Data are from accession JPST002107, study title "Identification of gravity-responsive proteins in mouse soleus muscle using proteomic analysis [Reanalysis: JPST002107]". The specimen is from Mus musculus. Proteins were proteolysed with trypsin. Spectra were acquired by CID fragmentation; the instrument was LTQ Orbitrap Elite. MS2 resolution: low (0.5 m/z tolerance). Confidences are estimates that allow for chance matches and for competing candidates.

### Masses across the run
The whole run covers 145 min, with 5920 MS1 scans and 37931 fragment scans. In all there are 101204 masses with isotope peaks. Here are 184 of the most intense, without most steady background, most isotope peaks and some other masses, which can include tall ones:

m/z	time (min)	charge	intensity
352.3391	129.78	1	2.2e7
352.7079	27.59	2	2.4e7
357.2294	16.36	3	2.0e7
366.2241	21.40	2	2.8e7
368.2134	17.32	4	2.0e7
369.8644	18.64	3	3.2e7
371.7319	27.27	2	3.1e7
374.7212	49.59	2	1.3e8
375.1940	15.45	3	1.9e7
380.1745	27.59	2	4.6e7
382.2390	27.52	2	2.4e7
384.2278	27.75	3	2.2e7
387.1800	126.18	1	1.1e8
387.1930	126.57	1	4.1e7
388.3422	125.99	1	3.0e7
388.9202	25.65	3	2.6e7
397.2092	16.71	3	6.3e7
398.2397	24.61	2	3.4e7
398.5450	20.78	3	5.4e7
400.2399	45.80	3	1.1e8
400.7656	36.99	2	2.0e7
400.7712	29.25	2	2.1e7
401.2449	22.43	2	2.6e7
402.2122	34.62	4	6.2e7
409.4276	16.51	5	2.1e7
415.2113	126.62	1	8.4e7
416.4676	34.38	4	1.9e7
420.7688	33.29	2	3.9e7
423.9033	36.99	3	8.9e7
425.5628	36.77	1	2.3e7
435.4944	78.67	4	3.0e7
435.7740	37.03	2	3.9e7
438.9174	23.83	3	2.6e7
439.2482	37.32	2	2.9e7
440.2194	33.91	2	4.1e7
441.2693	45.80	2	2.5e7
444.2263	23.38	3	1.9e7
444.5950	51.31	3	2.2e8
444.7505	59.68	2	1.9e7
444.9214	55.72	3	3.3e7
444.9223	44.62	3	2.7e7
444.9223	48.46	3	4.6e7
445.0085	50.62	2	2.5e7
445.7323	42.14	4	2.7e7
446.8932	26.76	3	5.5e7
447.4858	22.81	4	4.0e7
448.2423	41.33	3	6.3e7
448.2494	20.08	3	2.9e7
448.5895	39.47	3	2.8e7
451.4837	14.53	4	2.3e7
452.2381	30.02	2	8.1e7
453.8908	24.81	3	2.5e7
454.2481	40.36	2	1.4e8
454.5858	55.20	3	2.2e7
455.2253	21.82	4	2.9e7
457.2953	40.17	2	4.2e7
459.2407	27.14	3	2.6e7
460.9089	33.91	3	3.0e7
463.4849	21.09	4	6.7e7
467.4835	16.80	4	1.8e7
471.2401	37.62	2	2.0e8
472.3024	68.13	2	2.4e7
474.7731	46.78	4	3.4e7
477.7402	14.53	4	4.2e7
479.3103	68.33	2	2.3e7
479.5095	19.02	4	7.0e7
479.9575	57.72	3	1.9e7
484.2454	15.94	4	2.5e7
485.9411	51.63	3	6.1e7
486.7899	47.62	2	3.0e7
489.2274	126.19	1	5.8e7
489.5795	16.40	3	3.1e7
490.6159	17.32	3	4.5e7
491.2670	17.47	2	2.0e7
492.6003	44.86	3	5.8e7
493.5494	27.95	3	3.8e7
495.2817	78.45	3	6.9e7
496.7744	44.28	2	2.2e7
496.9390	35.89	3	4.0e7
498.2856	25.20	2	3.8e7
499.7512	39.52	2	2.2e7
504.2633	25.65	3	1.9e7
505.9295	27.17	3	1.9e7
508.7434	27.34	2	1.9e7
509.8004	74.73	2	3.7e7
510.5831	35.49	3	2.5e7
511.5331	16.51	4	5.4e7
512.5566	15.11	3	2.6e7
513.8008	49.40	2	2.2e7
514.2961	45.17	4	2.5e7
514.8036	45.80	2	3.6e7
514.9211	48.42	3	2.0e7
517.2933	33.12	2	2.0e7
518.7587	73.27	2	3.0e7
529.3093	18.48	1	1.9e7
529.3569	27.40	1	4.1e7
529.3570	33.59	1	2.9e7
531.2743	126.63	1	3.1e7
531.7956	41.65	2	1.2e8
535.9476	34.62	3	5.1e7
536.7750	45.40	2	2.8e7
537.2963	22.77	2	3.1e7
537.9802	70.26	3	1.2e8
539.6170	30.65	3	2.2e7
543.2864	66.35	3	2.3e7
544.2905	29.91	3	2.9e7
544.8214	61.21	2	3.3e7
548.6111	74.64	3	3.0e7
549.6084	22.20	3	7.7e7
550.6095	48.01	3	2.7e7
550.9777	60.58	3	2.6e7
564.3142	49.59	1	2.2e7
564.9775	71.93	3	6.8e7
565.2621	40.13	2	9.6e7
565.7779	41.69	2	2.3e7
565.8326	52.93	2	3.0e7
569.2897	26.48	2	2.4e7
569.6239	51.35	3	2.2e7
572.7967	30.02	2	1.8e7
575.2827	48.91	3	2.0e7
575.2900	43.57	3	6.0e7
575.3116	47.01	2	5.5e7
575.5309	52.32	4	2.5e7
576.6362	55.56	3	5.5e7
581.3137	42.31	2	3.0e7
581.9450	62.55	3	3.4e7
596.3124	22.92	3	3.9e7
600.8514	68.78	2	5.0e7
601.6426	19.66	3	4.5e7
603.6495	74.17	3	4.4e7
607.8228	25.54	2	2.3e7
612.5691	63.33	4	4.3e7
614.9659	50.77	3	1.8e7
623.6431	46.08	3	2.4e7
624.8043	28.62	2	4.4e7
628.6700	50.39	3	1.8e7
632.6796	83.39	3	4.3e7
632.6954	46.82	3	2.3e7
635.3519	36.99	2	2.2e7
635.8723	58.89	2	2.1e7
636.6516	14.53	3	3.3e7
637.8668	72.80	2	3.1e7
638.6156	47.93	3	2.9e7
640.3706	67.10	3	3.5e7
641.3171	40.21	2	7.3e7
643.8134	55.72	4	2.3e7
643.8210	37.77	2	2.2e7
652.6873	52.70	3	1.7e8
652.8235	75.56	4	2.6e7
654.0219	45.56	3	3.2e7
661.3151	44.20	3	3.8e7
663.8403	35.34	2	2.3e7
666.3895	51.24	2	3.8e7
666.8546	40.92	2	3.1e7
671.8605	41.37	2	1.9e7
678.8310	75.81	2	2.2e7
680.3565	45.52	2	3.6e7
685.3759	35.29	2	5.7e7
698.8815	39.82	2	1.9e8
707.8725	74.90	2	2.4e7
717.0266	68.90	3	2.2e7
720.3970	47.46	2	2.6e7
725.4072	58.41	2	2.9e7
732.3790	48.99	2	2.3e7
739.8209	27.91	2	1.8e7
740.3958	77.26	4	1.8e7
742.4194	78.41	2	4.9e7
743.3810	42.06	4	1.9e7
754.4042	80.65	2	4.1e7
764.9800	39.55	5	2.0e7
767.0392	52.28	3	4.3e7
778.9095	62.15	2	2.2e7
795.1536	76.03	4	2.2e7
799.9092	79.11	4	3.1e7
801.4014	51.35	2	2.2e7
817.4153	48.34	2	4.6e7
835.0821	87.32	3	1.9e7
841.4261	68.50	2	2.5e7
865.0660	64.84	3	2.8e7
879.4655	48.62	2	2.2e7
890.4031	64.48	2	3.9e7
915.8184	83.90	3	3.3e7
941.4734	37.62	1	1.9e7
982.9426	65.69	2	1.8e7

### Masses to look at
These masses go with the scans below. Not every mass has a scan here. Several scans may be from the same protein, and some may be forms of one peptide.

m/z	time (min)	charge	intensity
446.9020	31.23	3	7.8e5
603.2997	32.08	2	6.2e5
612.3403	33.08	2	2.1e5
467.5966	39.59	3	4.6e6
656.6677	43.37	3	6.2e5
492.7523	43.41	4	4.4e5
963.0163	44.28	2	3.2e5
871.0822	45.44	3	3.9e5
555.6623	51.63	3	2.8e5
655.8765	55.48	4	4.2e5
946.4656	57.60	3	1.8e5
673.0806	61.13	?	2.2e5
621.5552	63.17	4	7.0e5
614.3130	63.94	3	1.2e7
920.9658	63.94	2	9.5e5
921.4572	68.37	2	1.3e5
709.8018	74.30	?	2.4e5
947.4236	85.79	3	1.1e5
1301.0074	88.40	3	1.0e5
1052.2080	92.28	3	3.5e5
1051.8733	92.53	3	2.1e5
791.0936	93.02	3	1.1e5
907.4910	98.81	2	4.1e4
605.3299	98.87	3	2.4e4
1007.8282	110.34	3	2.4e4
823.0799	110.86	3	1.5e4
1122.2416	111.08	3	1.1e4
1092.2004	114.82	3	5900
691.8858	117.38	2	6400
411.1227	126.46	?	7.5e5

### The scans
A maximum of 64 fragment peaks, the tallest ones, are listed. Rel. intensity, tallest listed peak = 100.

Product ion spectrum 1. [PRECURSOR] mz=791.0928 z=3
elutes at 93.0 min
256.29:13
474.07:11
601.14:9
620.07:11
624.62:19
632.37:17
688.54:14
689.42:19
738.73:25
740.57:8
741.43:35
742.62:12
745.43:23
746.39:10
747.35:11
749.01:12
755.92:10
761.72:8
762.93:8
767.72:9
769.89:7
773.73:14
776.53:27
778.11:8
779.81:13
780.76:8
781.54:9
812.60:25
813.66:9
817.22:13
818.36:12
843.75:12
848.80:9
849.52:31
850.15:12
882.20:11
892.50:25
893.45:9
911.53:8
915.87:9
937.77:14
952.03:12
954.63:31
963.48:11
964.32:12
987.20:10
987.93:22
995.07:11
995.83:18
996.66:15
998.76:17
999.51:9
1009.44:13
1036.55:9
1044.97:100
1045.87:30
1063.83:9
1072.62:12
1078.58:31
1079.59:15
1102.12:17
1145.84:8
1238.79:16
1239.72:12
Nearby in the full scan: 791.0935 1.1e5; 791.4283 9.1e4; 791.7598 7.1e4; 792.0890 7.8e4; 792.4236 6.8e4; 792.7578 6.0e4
Annotated peaks: y6 = 747.35 | y8++ +KA = 474.07 | y10++ +WD = 624.62 | y12++ +LD = 738.73 | y15++ +LER = 937.77 | y16++ +D = 995.07 | y17++ +V = 1044.97 | b6 = 740.57 | b8 +RL = 1009.44 | b15++ = 963.48 | b17++ +VT = 1063.83 | b15-H2O++ = 954.63 | a2 = 256.29
Sequence: [+57.0215]-ILVDLERLDWDKAWDVTVK (0.70) or something else (0.30)

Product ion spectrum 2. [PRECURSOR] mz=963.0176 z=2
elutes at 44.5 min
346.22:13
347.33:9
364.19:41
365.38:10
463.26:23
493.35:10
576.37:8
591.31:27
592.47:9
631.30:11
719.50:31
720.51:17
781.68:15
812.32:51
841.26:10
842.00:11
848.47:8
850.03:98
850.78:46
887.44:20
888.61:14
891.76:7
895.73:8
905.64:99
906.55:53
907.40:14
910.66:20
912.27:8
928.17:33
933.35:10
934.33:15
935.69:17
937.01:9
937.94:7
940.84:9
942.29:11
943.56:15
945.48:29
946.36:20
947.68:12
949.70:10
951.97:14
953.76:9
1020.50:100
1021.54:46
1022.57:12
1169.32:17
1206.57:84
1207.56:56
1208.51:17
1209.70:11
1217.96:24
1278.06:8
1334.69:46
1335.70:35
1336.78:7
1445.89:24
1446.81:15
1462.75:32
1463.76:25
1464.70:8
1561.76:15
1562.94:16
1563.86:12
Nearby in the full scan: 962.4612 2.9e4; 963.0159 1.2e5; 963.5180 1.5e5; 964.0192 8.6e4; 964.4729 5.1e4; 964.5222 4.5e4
Annotated peaks: y7 = 848.47 | y9 +N[+0.9840]G = 1020.50 | y10 +W = 1206.57 | y11 +K = 1334.69 | y12 +Q = 1462.75 | y13 +V = 1561.76 | y13++ = 781.68 | y14++ +H = 850.03 | b3 +LIH = 364.19 | b4 +V = 463.26 | b6 +QK = 719.50 | b3-H2O = 346.22 | y5 or b5 = 591.31 | b7-H2O or y8-H2O = 887.44 | b7 or y8 = 905.64 | b3 isotope = 365.38 | y9 isotope = 1021.54 | y10 isotope = 1207.56 | y11 isotope = 1335.70 | y12 isotope = 1463.76 | y13 isotope = 1562.94
Sequence: LIHVQKWN[+0.9840]GQETTLTR (0.80) or LIHVQKWNGQ[+0.9840]ETTLTR (0.05) or something else (0.15)

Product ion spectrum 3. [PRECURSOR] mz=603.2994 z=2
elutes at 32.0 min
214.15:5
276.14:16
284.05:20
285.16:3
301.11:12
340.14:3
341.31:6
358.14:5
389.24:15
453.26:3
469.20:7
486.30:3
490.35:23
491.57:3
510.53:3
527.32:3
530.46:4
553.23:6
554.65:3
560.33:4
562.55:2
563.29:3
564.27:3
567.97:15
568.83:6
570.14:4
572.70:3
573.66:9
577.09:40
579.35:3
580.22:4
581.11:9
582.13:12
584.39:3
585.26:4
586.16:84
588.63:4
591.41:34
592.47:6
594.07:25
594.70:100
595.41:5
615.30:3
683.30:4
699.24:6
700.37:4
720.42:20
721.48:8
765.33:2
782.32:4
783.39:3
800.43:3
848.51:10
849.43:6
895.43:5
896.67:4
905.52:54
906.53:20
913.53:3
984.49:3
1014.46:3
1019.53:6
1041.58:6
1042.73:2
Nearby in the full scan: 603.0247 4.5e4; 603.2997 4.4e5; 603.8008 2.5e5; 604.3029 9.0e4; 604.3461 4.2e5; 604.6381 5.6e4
Annotated peaks: y2 +TR = 276.14 | y3 +L = 389.24 | y4 +T = 490.35 | y5 +T = 591.41 | y6 +E = 720.42 | y7 +Q = 848.51 | y8 +G = 905.52 | y8++ = 453.26 | y9 +N = 1019.53 | b2 +WN = 301.11 | b3 +G = 358.14 | b4 +Q = 486.30 | b5 +E = 615.30 | b2-NH3 = 284.05 | b3-H2O = 340.14 | b3-NH3 = 341.31 | b4-NH3 = 469.20 | b6-NH3 = 699.24 | b7-NH3 = 800.43 | b8-NH3 = 913.53 | b9-NH3 = 1014.46 | precursor-H2O++ = 594.70 | y5 isotope = 592.47 | y6 isotope = 721.48 | y7 isotope = 849.43 | y8 isotope = 906.53
Sequence: WNGQETTLTR (0.99)

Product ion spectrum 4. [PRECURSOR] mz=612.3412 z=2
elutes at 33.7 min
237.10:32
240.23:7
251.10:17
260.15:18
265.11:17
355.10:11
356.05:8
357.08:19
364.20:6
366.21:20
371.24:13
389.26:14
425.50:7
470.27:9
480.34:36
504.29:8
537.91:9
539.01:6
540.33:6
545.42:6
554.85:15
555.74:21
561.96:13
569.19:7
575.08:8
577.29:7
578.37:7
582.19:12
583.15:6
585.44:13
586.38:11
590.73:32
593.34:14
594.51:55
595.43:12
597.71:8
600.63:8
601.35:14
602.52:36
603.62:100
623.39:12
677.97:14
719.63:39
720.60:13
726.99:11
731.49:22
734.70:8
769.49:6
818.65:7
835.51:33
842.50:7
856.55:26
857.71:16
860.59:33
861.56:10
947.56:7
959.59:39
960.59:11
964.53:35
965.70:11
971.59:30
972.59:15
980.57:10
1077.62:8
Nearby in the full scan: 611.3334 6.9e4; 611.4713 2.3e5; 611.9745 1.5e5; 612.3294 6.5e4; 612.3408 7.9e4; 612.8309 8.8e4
Annotated peaks: y2 +KI = 260.15 | y3 +E = 389.26 | y4 +D = 504.29 | y5 +P = 601.35 | y7 +PA = 769.49 | b5 = 623.39 | b7 +PD = 835.51 | b8 +E = 964.53 | y3-H2O = 371.24 | b8-NH3 = 947.56 | precursor-H2O++ = 603.62 | b8 isotope = 965.70
Sequence: [+57.0215]-QRLPAPDEKI (0.45) or something else (0.55)

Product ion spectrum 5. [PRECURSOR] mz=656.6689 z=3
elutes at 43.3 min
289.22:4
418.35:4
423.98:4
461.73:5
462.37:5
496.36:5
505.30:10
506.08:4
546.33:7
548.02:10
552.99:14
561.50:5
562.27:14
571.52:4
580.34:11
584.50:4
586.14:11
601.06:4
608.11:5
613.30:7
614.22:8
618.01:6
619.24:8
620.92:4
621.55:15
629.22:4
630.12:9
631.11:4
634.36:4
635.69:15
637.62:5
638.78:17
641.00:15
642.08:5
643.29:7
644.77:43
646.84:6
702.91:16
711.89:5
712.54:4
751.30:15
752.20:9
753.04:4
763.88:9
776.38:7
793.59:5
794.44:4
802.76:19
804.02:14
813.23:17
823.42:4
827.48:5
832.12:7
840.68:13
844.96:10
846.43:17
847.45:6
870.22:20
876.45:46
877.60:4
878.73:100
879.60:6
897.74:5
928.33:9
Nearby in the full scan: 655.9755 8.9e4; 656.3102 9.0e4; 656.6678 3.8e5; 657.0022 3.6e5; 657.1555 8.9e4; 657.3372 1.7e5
Annotated peaks: y2 +NR = 289.22 | y3 +E = 418.35 | y4 +Q = 546.33 | y6 +WN = 846.43 | y13++ = 813.23 | y14++ +M = 878.73 | y14+++ = 586.14 | y15++ +V = 928.33 | b7 = 793.59 | b8++ +E = 461.73 | b9++ +S = 505.30 | b10++ +L = 562.27 | b12++ +WN = 711.89 | b14++ +QE = 840.68 | y5-NH3 = 643.29 | y13-H2O++ = 804.02 | b10-H2O++ = 552.99 | b12-H2O++ = 702.91 | y6 isotope = 847.45
Sequence: LVMVRHGESLWNQENR (0.99)

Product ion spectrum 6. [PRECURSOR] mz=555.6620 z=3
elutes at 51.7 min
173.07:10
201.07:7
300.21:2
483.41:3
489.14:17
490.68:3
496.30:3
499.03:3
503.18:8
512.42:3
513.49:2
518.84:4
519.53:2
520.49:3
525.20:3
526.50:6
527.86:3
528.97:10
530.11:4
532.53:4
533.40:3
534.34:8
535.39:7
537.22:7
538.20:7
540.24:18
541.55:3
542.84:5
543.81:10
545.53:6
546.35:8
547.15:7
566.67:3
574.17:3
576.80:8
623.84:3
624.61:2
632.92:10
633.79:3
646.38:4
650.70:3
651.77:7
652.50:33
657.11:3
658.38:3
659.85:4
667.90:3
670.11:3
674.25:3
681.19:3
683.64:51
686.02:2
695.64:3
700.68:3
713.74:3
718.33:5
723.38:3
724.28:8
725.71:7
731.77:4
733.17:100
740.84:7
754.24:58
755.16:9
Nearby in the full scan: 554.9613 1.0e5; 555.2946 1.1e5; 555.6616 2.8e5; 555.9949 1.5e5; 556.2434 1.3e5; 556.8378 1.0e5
Annotated peaks: none made
Sequence: none found

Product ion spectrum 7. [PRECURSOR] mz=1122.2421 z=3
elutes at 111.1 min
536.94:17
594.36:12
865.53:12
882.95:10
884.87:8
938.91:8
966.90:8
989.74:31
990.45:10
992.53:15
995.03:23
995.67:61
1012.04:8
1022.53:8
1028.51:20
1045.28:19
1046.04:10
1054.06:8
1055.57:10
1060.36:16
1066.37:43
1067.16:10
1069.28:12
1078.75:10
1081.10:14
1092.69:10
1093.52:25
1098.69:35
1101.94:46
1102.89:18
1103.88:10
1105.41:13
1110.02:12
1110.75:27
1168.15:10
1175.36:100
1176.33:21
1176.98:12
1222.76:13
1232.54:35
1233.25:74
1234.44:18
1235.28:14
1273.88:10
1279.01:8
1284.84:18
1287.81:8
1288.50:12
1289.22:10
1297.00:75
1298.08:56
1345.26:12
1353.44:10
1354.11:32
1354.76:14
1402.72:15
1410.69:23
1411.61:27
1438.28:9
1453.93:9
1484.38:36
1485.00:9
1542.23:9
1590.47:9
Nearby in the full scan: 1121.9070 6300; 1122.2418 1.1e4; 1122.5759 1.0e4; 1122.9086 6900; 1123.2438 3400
Annotated peaks: y17++ = 966.90 | y18++ +G = 995.67 | y19++ +V = 1045.28 | y20++ +N = 1101.94 | y21++ +F = 1175.36 | y22++ +D = 1233.25 | y23++ +K = 1297.00 | y24++ +L = 1354.11 | y25++ +N = 1410.69 | y26++ +F = 1484.38 | y27++ +D = 1542.23 | y27+++ = 1028.51 | y28+++ +N = 1066.37 | y29+++ +P = 1098.69 | b26++ = 1438.28 | y9-H2O = 1055.57
Sequence: APNDFNLKDFNVGGYIQAVLDRNLAEN[+0.9840]ISR (0.35) or APNDFNLKDFNVGGYIQ[+0.9840]AVLDRNLAENISR (0.25) or APNDFNLKDFNVGGYIQAVLDRN[+0.9840]LAENISR (0.15) or something else (0.25)

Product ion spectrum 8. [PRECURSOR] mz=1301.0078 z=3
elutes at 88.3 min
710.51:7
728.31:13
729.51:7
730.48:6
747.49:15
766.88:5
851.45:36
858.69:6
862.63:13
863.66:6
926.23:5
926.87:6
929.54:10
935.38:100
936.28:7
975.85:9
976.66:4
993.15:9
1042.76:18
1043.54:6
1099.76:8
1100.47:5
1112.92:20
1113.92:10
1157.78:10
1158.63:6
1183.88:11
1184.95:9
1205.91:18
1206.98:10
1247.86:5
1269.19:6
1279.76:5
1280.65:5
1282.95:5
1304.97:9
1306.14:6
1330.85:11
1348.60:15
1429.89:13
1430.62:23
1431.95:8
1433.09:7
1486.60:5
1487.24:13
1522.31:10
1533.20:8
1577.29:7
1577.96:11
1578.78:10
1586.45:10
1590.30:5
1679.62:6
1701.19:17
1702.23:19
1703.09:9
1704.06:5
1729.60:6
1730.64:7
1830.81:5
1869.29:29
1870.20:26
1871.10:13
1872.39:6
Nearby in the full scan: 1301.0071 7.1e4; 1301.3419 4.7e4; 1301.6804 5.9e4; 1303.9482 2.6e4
Annotated peaks: y7 = 747.49 | y8 +D = 862.63 | y9 +L = 975.85 | y10 +H = 1112.92 | y11 +A = 1183.88 | y12 +F = 1330.85 | y13 +T = 1431.95 | y14 +T = 1533.20 | y16 +PA = 1701.19 | y16++ = 851.45 | y18 +PA = 1869.29 | y18++ = 935.38 | y21++ +LTD = 1099.76 | y26++ = 1348.60 | y27++ +Y = 1429.89 | y28++ +I = 1486.60 | y33++ = 1729.60 | b30++ = 1577.96 | y18-H2O++ = 926.23 | y23-H2O++ = 1205.91 | y8 isotope = 863.66 | y9 isotope = 976.66 | y10 isotope = 1113.92 | y11 isotope = 1184.95 | y13 isotope = 1433.09 | y16 isotope = 1702.23 | y18 isotope = 1870.20
Sequence: K[+58.0055]GSITSVQAIYVPADDLTDPAPATTFAHLDATTVLSR (0.35) or something else (0.65)

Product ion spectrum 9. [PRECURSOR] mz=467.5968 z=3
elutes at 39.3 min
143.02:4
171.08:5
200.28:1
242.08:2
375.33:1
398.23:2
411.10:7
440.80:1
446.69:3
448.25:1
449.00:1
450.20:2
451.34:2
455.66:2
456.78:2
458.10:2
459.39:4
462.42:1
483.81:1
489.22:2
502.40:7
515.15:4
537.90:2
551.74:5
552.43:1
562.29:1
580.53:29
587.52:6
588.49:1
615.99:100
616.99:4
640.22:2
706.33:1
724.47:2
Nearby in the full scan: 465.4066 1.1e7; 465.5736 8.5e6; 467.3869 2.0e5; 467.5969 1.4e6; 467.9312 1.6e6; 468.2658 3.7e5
Annotated peaks: y8++ = 502.40 | y9++ +V = 551.74 | y10++ +G = 580.53 | y11++ +A = 615.99 | y11+++ = 411.10 | b2 +GL = 171.08 | b3 +A = 242.08 | a2 = 143.02
Sequence: GLAGVENVSELK[+57.0215]K (0.20) or GLAGVE[+57.0215]NVSELKK (0.10) or GLAGVENVSE[+57.0215]LKK (0.05) or something else (0.65)

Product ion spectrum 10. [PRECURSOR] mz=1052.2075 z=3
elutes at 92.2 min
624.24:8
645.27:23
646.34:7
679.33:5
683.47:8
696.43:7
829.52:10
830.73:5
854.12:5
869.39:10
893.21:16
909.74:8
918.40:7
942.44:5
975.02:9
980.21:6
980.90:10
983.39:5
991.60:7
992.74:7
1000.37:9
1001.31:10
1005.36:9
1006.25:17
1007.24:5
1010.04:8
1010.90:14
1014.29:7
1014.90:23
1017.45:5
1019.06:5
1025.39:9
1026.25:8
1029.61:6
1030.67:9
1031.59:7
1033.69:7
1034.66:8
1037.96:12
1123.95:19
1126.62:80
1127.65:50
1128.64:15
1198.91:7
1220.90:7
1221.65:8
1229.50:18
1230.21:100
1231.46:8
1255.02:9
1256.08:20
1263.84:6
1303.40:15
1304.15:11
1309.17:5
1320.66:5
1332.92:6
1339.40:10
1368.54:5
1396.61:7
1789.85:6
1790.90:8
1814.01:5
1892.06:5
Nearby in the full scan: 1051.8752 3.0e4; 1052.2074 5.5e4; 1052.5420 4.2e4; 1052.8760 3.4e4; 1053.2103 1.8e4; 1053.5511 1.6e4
Annotated peaks: y5 = 645.27 | y7 +AI = 829.52 | y8 +L = 942.44 | y9 +S = 1029.61 | y10 +P = 1126.62 | y11 +H = 1263.84 | y15++ = 854.12 | y16++ +Q[+0.9840] = 918.40 | y17++ +I = 975.02 | y18++ +A = 1010.90 | y20++ +KV = 1123.95 | y22++ +PD = 1230.21 | y24++ +AF = 1339.40 | y24+++ = 893.21 | y25++ +D = 1396.61 | y26+++ +F = 980.90 | b6 = 696.43 | b16 = 1790.90 | b17 +T = 1892.06 | b18++ +H = 1014.90 | b23++ = 1256.08 | b25++ +PE = 1368.54 | b6-NH3 = 679.33 | b18-H2O++ = 1006.25 | y5 isotope = 646.34 | y10 isotope = 1127.65
Sequence: TNFDAFPDKVAIQ[+0.9840]LNDTHPSLAIPELMR (0.45) or TNFDAFPDKVAIQLN[+0.9840]DTHPSLAIPELMR (0.40)

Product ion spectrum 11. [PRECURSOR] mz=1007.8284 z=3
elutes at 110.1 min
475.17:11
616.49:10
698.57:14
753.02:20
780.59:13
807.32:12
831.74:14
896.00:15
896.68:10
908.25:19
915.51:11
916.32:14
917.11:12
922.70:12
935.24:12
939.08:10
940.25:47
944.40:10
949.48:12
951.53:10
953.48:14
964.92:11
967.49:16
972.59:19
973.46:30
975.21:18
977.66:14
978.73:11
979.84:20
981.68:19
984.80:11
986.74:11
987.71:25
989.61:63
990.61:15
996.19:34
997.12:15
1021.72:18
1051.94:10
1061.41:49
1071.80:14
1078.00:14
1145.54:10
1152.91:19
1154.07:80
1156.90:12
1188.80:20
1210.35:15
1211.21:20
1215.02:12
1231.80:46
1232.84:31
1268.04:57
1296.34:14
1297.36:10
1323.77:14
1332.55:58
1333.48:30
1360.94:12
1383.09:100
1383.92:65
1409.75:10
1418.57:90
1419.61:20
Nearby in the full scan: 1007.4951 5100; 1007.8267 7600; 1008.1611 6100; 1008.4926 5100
Annotated peaks: none made
Sequence: unknown

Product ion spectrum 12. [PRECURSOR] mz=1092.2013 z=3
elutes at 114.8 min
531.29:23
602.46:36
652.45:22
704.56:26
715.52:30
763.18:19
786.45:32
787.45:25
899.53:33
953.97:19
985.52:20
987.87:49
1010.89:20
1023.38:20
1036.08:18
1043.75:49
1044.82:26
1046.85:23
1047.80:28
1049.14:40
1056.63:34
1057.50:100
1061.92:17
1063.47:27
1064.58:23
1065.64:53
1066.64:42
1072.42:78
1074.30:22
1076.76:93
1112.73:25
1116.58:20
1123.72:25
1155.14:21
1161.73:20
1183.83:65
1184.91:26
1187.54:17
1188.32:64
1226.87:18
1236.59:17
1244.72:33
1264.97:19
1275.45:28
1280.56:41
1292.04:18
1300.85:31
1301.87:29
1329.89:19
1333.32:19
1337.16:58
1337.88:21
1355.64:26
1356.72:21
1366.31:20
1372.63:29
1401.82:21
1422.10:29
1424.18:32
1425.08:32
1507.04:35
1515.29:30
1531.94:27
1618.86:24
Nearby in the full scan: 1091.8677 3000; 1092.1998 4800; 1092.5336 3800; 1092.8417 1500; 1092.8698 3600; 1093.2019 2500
Annotated peaks: y5 = 531.29 | y6 +A = 602.46 | y7 +L = 715.52 | y8 +A = 786.45 | y9 +L = 899.53 | y12 +GNI = 1183.83 | y14 +GD = 1355.64 | y20++ = 987.87 | y23++ +SAL = 1123.72 | y28++ = 1424.18 | b10 = 1116.58 | b11 +A = 1187.54 | b12 +L = 1300.85 | b13 +T = 1401.82 | b20++ = 1046.85 | b25++ = 1280.56 | b26++ +L = 1337.16 | b27++ +A = 1372.63 | b30++ +VDA = 1515.29 | y12 isotope = 1184.91 | b12 isotope = 1301.87 | y14 isotope = 1356.72
Sequence: DQALAEQC[+57.0215]LSALTQ[+0.9840]C[+57.0215]AASGDGNILALAVDAAR (0.40) or DQALAEQC[+57.0215]LSALTQC[+57.0215]AASGDGN[+0.9840]ILALAVDAAR (0.40) or something else (0.20)

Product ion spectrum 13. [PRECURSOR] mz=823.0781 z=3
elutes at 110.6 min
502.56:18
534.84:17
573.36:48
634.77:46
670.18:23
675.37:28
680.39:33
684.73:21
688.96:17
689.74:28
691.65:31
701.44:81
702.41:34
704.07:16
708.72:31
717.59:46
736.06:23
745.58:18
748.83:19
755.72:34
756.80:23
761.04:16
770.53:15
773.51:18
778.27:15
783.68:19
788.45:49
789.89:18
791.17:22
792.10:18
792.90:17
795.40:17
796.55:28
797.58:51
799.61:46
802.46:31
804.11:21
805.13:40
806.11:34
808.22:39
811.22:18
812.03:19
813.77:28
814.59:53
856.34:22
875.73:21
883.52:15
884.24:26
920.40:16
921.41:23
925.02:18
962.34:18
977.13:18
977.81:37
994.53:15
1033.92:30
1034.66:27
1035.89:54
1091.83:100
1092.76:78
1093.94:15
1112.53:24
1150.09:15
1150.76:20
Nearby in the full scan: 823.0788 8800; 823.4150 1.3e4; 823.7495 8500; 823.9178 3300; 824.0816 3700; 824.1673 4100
Annotated peaks: y4 = 502.56 | y5 +A = 573.36 | y6 +Q = 701.44 | y7 +I = 814.59 | y8 +Y = 977.81 | y9 +G = 1034.66 | y10 +G = 1091.83 | y17++ = 962.34 | y18++ +F = 1035.89 | y20++ +ND = 1150.09 | y21+++ +P = 799.61 | b7 = 773.51 | b12++ = 688.96 | b13++ +G = 717.59 | b16++ +GYI = 884.24 | y7-H2O = 796.55 | b8-H2O = 883.52 | y6 isotope = 702.41 | y10 isotope = 1092.76
Sequence: APNDFN[+0.9840]LKDFNVGGYIQAVLDR (0.60) or APNDFNLKDFN[+0.9840]VGGYIQAVLDR (0.20) or APN[+0.9840]DFNLKDFNVGGYIQAVLDR (0.15)

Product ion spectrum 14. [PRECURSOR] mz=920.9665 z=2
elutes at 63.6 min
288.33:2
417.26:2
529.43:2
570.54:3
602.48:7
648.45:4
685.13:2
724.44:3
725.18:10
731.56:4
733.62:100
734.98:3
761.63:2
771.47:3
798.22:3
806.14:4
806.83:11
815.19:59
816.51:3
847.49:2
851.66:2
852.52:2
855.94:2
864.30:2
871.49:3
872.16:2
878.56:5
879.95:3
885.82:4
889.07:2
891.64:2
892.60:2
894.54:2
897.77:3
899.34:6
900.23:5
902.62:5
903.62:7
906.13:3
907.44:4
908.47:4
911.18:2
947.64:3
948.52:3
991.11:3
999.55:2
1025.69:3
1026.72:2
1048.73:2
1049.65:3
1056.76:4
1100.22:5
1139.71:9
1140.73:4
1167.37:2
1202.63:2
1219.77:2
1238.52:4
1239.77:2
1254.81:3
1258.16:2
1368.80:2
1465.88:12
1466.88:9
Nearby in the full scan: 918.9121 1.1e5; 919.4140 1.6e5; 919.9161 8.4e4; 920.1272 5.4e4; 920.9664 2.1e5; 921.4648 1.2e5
Annotated peaks: y2 +LR = 288.33 | y3 +E = 417.26 | y5 +GK = 602.48 | y6 +E = 731.56 | y7 +F = 878.56 | y8 +F = 1025.69 | y9 +N = 1139.71 | y10 +D = 1254.81 | y12 +PN = 1465.88 | y12++ = 733.62 | y13++ +Y = 815.19 | y14++ +L = 871.49 | b7 = 816.51 | y8 isotope = 1026.72 | y9 isotope = 1140.73 | y12 isotope = 1466.88
Sequence: VLYPNDNFFEGKELR (0.99)

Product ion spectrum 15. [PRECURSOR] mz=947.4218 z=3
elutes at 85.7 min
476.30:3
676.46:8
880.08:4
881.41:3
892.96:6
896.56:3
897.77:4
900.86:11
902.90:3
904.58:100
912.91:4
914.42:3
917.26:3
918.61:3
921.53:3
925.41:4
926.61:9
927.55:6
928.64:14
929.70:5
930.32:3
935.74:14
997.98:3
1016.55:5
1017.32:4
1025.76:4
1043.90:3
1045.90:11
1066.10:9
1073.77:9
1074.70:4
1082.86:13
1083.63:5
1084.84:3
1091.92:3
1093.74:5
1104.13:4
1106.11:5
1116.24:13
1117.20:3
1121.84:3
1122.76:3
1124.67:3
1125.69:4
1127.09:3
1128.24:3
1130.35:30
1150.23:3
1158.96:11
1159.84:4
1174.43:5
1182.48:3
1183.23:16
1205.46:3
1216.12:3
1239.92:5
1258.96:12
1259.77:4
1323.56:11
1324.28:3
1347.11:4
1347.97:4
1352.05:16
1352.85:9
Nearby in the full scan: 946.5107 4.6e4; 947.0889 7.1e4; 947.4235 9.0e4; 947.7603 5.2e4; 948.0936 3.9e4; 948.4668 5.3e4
Annotated peaks: y4 = 476.30 | y6 +AE = 676.46 | y9 +WFD = 1124.67 | y17++ = 1066.10 | y18++ +W = 1158.96 | y20++ +SL = 1258.96 | y21++ +E = 1323.56 | y22++ +G = 1352.05 | b17++ = 1082.86 | b19++ +AE = 1183.23
Sequence: HGESLWNQEN[+0.9840]RFC[+57.0215]GWFDAELSEK (0.75) or HGESLWN[+0.9840]QENRFC[+57.0215]GWFDAELSEK (0.10) or HGESLWNQ[+0.9840]ENRFC[+57.0215]GWFDAELSEK (0.10)

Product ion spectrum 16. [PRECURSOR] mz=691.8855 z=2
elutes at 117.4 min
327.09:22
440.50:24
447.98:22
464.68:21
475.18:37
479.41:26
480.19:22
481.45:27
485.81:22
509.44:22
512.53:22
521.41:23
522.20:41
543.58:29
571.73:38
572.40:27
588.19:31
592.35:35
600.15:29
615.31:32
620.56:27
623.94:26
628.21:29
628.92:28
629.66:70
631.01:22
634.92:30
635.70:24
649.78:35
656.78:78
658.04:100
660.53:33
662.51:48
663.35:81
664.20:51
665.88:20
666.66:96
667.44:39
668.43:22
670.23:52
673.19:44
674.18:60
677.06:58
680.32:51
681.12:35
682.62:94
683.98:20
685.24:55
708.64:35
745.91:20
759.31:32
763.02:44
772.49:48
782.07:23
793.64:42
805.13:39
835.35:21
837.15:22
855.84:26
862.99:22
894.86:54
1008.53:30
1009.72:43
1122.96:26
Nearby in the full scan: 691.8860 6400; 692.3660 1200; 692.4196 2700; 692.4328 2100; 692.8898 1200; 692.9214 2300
Annotated peaks: y5 = 588.19 | b3 +[+43.0058]-VAL = 327.09 | b4 +I = 440.50 | b9 = 1009.72 | b10 +L = 1122.96
Sequence: [+43.0058]-VALILQNVDLQN (0.85) or something else (0.15)

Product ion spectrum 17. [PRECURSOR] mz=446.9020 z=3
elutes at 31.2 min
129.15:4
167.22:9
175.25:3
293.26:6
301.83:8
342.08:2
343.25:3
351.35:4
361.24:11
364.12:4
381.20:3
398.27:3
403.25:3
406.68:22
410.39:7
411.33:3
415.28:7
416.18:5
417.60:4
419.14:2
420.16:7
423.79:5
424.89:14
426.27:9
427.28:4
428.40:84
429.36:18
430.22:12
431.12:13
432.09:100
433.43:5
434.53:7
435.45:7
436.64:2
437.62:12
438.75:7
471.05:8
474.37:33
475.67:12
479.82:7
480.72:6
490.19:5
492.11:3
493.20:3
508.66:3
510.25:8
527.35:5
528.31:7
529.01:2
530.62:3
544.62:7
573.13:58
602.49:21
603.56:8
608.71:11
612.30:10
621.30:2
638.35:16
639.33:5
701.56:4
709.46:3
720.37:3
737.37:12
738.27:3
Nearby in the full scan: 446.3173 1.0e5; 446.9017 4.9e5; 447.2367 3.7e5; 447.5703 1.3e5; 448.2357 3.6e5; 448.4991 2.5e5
Annotated peaks: y1 +R = 175.25 | y2 +W = 361.24 | y3 +I = 474.37 | y4 +K = 602.49 | y5 +V = 701.56 | y5++ = 351.35 | y6++ +Q = 415.28 | y7++ +E = 479.82 | y9++ +GE = 573.13 | b3 +[+57.0215]-HGE = 381.20 | b4 +E = 510.25 | b5 +Q = 638.35 | b6 +V = 737.37 | y7-H2O++ = 471.05 | a1 = 167.22 | y4 isotope = 603.56 | b5 isotope = 639.33 | b6 isotope = 738.27
Sequence: [+57.0215]-HGEEQVKIWR (0.75) or H[+57.0215]GEEQVKIWR (0.15)

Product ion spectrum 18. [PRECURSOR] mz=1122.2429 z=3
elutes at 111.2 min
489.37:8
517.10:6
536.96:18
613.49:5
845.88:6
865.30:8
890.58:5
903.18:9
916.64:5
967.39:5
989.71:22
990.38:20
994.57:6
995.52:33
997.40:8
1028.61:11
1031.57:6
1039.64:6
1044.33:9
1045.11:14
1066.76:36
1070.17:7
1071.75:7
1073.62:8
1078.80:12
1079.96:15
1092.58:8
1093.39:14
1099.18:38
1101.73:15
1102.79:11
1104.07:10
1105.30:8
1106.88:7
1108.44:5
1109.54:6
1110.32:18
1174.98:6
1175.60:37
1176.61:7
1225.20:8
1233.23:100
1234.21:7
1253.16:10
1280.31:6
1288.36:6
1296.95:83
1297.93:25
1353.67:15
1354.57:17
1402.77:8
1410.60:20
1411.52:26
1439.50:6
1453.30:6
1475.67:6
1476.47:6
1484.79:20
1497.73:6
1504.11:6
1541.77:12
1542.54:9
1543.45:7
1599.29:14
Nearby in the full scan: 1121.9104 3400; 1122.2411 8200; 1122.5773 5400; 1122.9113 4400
Annotated peaks: y4 = 489.37 | y9++ = 536.96 | y18++ = 995.52 | y19++ +V = 1045.11 | y21++ +FN = 1175.60 | y22++ +D = 1233.23 | y23++ +K = 1296.95 | y23+++ = 865.30 | y24++ +L = 1353.67 | y24+++ = 903.18 | y25++ +N = 1410.60 | y27++ +DF = 1541.77 | y27+++ = 1028.61 | y28++ +N = 1599.29 | b22++ = 1225.20 | y23-H2O++ = 1288.36 | b9-H2O = 997.40
Sequence: APNDFNLKDFNVGGYIQ[+0.9840]AVLDRNLAENISR (0.25) or APNDFNLKDFNVGGYIQAVLDRN[+0.9840]LAENISR (0.10) or something else (0.65)

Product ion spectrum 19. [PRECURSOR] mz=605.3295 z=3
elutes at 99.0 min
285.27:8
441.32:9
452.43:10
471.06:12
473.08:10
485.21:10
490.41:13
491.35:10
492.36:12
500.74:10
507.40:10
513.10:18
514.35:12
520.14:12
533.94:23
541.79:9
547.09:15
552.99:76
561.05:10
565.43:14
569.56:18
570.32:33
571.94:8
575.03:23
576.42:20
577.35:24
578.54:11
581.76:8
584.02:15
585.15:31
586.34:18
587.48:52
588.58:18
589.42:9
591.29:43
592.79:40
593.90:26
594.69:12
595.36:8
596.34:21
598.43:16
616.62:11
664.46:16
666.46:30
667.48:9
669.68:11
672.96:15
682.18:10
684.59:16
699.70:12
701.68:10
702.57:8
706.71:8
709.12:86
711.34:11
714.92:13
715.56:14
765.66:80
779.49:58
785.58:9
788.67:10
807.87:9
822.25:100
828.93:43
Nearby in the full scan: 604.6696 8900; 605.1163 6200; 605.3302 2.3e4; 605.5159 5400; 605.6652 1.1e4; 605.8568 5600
Annotated peaks: y4 = 565.43 | y5 +T = 666.46 | y6 +I = 779.49 | y9++ +LHI = 571.94 | y11++ +NC[+57.0215] = 709.12 | y12++ +L = 765.66 | y13++ +L = 822.25 | b2 +[+43.0058]-QL = 285.27 | b9++ = 575.03 | b11++ +TL = 682.18 | y5 isotope = 667.48
Sequence: [+43.0058]-QLLNC[+57.0215]LHIITLYNR (0.85) or something else (0.15)

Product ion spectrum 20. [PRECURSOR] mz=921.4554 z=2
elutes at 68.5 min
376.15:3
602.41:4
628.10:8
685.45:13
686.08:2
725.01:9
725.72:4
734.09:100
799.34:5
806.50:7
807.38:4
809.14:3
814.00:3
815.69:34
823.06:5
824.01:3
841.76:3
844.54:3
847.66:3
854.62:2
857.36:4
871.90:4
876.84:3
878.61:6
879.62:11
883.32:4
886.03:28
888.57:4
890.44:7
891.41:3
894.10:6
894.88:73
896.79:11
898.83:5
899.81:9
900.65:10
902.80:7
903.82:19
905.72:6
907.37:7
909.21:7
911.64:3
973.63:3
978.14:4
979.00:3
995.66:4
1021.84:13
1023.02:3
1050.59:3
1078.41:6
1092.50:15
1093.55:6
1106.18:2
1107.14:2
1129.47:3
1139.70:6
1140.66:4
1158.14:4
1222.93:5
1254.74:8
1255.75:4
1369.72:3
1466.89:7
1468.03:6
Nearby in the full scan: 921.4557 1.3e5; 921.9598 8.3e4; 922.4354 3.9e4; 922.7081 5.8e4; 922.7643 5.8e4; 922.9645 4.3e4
Compared with scan 14, the neutral mass is about 0.98 Da heavier. Recurring here: that scan's y5, y7, y9, y10 and y12++.
Annotated peaks: y5 = 602.41 | y7 +FE = 878.61 | y9 +NF = 1139.70 | y10 +D = 1254.74 | y10++ = 628.10 | y11 +N[+0.9840] = 1369.72 | y12 +P = 1466.89 | y12++ = 734.09 | y13++ +Y = 815.69 | y12-H2O++ = 725.01 | b7-H2O = 799.34 | b6-H2O or y11++ = 685.45 | y9 isotope = 1140.66 | y10 isotope = 1255.75 | y12 isotope = 1468.03
Sequence: VLYPN[+0.9840]DNFFEGKELR (0.80) or VLYPNDN[+0.9840]FFEGKELR (0.15)

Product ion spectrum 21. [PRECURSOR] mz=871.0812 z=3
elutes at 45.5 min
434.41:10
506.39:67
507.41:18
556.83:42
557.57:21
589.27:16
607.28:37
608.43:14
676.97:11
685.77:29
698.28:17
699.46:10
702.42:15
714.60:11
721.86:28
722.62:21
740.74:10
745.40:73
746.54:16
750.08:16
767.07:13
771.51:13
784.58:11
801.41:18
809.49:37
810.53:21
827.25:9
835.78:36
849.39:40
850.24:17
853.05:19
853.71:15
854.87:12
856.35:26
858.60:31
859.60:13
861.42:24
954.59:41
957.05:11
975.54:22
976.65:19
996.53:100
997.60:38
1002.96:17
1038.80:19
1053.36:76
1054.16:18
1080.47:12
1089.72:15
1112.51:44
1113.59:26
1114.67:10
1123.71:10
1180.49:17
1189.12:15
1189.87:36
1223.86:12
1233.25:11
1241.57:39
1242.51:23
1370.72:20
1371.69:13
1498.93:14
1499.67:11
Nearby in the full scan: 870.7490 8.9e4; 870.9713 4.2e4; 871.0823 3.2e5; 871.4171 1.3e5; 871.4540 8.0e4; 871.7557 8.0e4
Annotated peaks: none made
Sequence: none found

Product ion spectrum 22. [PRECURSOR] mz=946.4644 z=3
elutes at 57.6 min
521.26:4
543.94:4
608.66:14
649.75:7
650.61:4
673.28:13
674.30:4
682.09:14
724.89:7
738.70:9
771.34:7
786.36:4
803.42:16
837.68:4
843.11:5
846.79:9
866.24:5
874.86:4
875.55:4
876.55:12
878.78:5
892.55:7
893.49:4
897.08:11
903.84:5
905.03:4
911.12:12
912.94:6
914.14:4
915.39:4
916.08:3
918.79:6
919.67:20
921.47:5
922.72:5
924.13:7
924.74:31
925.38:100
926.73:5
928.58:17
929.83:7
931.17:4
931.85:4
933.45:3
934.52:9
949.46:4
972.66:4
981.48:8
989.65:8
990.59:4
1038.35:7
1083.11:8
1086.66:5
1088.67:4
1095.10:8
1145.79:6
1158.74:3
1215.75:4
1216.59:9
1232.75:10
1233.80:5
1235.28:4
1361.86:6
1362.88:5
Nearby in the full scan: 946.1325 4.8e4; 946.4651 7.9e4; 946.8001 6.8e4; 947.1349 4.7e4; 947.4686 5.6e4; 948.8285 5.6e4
Annotated peaks: y5 = 521.26 | y8 +NLK = 876.55 | y9 +I = 989.65 | y10 +V = 1088.67 | y11 +G = 1145.79 | y12 +S = 1232.75 | y13 +E = 1361.86 | b6 = 673.28 | b7 +L = 786.36 | b8 +Y = 949.46 | b9 +H = 1086.66 | b14++ = 846.79 | b16++ +GV = 924.74 | b20++ = 1158.74 | b10++ or y12-NH3++ = 608.66 | b6 isotope = 674.30 | y9 isotope = 990.59 | y12 isotope = 1233.80 | y13 isotope = 1362.88
Sequence: TREGNDLYHEM[+15.9949]IESGVINLKDATSK selected as M+1 (0.15) or TREGN[+0.9840]DLYHEM[+15.9949]IESGVINLKDATSK (0.10) or something else (0.75)

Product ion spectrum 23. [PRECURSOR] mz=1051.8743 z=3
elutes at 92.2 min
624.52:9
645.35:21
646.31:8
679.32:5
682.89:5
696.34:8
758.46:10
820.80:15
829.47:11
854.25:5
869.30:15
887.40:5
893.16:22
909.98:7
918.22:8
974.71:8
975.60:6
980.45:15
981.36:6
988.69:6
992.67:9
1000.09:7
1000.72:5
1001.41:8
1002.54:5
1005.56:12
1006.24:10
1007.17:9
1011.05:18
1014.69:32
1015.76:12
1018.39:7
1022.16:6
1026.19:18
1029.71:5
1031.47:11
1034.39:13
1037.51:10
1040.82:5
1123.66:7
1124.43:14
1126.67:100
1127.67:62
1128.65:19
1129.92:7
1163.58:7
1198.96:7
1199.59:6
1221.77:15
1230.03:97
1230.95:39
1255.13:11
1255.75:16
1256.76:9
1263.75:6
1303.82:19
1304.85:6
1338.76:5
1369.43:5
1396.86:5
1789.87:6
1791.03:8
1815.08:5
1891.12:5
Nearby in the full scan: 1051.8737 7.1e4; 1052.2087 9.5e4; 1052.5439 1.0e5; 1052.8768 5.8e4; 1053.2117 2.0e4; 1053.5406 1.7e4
Annotated peaks: y5 = 645.35 | y6 +I = 758.46 | y7 +A = 829.47 | y9 +SL = 1029.71 | y10 +P = 1126.67 | y11 +H = 1263.75 | y12++ +T = 682.89 | y15++ +LND = 854.25 | y16++ +Q = 918.22 | y17++ +I = 974.71 | y20++ +KVA = 1123.66 | y22++ +PD = 1230.03 | y23+++ +F = 869.30 | y24++ +A = 1338.76 | y24+++ = 893.16 | y26+++ +FD = 980.45 | b6 = 696.34 | b16 = 1789.87 | b17 +T = 1891.12 | b18++ +H = 1014.69 | b23++ = 1255.13 | b6-NH3 = 679.32 | b18-H2O++ = 1005.56 | y5 isotope = 646.31 | y10 isotope = 1127.67 | b16 isotope = 1791.03
Sequence: TNFDAFPDKVAIQLNDTHPSLAIPELMR (0.99)

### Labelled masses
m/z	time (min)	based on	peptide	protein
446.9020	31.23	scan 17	[+57.0215]-HGEEQVKIWR (site uncertain)	Pgam2
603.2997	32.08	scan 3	WNGQETTLTR	Fabp3
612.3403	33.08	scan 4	[+57.0215]-QRLPAPDEKI (only a guess)	Pygm, if the peptide is right
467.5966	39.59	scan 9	GLAGVENVSELK[+57.0215]K (only a guess)	Pygm, if the peptide is right
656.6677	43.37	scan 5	LVMVRHGESLWNQENR	Pgam2
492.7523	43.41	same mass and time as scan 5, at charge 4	LVMVRHGESLWNQENR	Pgam2
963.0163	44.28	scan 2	LIHVQKWN[+0.9840]GQETTLTR (site uncertain)	Fabp3
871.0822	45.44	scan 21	unassigned	-
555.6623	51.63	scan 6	unassigned	-
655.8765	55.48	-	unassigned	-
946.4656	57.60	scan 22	TREGNDLYHEM[+15.9949]IESGVINLKDATSK selected as M+1 (only a guess)	Atp5f1b, if the peptide is right
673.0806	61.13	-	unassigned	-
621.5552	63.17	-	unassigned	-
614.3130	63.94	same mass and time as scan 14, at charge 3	VLYPNDNFFEGKELR	Pygm (or a close relative)
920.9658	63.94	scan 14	VLYPNDNFFEGKELR	Pygm (or a close relative)
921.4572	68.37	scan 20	VLYPN[+0.9840]DNFFEGKELR (site uncertain)	Pygm (or a close relative)
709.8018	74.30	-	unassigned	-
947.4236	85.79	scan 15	HGESLWNQEN[+0.9840]RFC[+57.0215]GWFDAELSEK (site uncertain)	Pgam2
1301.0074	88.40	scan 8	K[+58.0055]GSITSVQAIYVPADDLTDPAPATTFAHLDATTVLSR (only a guess)	Atp5f1b, if the peptide is right
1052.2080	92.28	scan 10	TNFDAFPDKVAIQ[+0.9840]LNDTHPSLAIPELMR (site uncertain)	Pygm
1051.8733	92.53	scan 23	TNFDAFPDKVAIQLNDTHPSLAIPELMR	Pygm
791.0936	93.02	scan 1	[+57.0215]-ILVDLERLDWDKAWDVTVK (uncertain)	Pygm, if the peptide is right
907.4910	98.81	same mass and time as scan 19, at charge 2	[+43.0058]-QLLNC[+57.0215]LHIITLYNR	Pygm (or a close relative)
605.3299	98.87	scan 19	[+43.0058]-QLLNC[+57.0215]LHIITLYNR	Pygm (or a close relative)
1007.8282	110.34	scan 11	unassigned	-
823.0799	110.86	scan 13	APNDFN[+0.9840]LKDFNVGGYIQAVLDR (site uncertain)	Pygm
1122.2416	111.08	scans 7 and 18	APNDFNLKDFNVGGYIQAVLDRNLAEN[+0.9840]ISR (only a guess)	Pygm, if the peptide is right
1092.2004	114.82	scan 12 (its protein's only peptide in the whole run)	DQALAEQC[+57.0215]LSALTQ[+0.9840]C[+57.0215]AASGDGNILALAVDAAR (only a guess)	Mmut, if the peptide is right (rests on one peptide)
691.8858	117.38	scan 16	[+43.0058]-VALILQNVDLQN	Gbe1
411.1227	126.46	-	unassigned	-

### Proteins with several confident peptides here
- Scans 2 and 3: 2 peptides of Fatty acid-binding protein, heart (Fabp3, P11404). These scans cover residues 92-107 of its 133 residues.
- Scans 5, 15 and 17: 3 peptides of Phosphoglycerate mutase 2 (Pgam2, O70250). These scans cover residues 6-33 and 107-116 of its 253 residues.
- Scans 10, 13, 14, 19, 20 and 23: 4 peptides of Glycogen phosphorylase, muscle form (Pygm, Q9WUB3). These scans cover residues 249-270, 279-293, 325-352 and 577-590 of its 842 residues. 2 of the peptides could also come from a close relative. Scans 1, 4, 7, 9 and 18 may belong here too.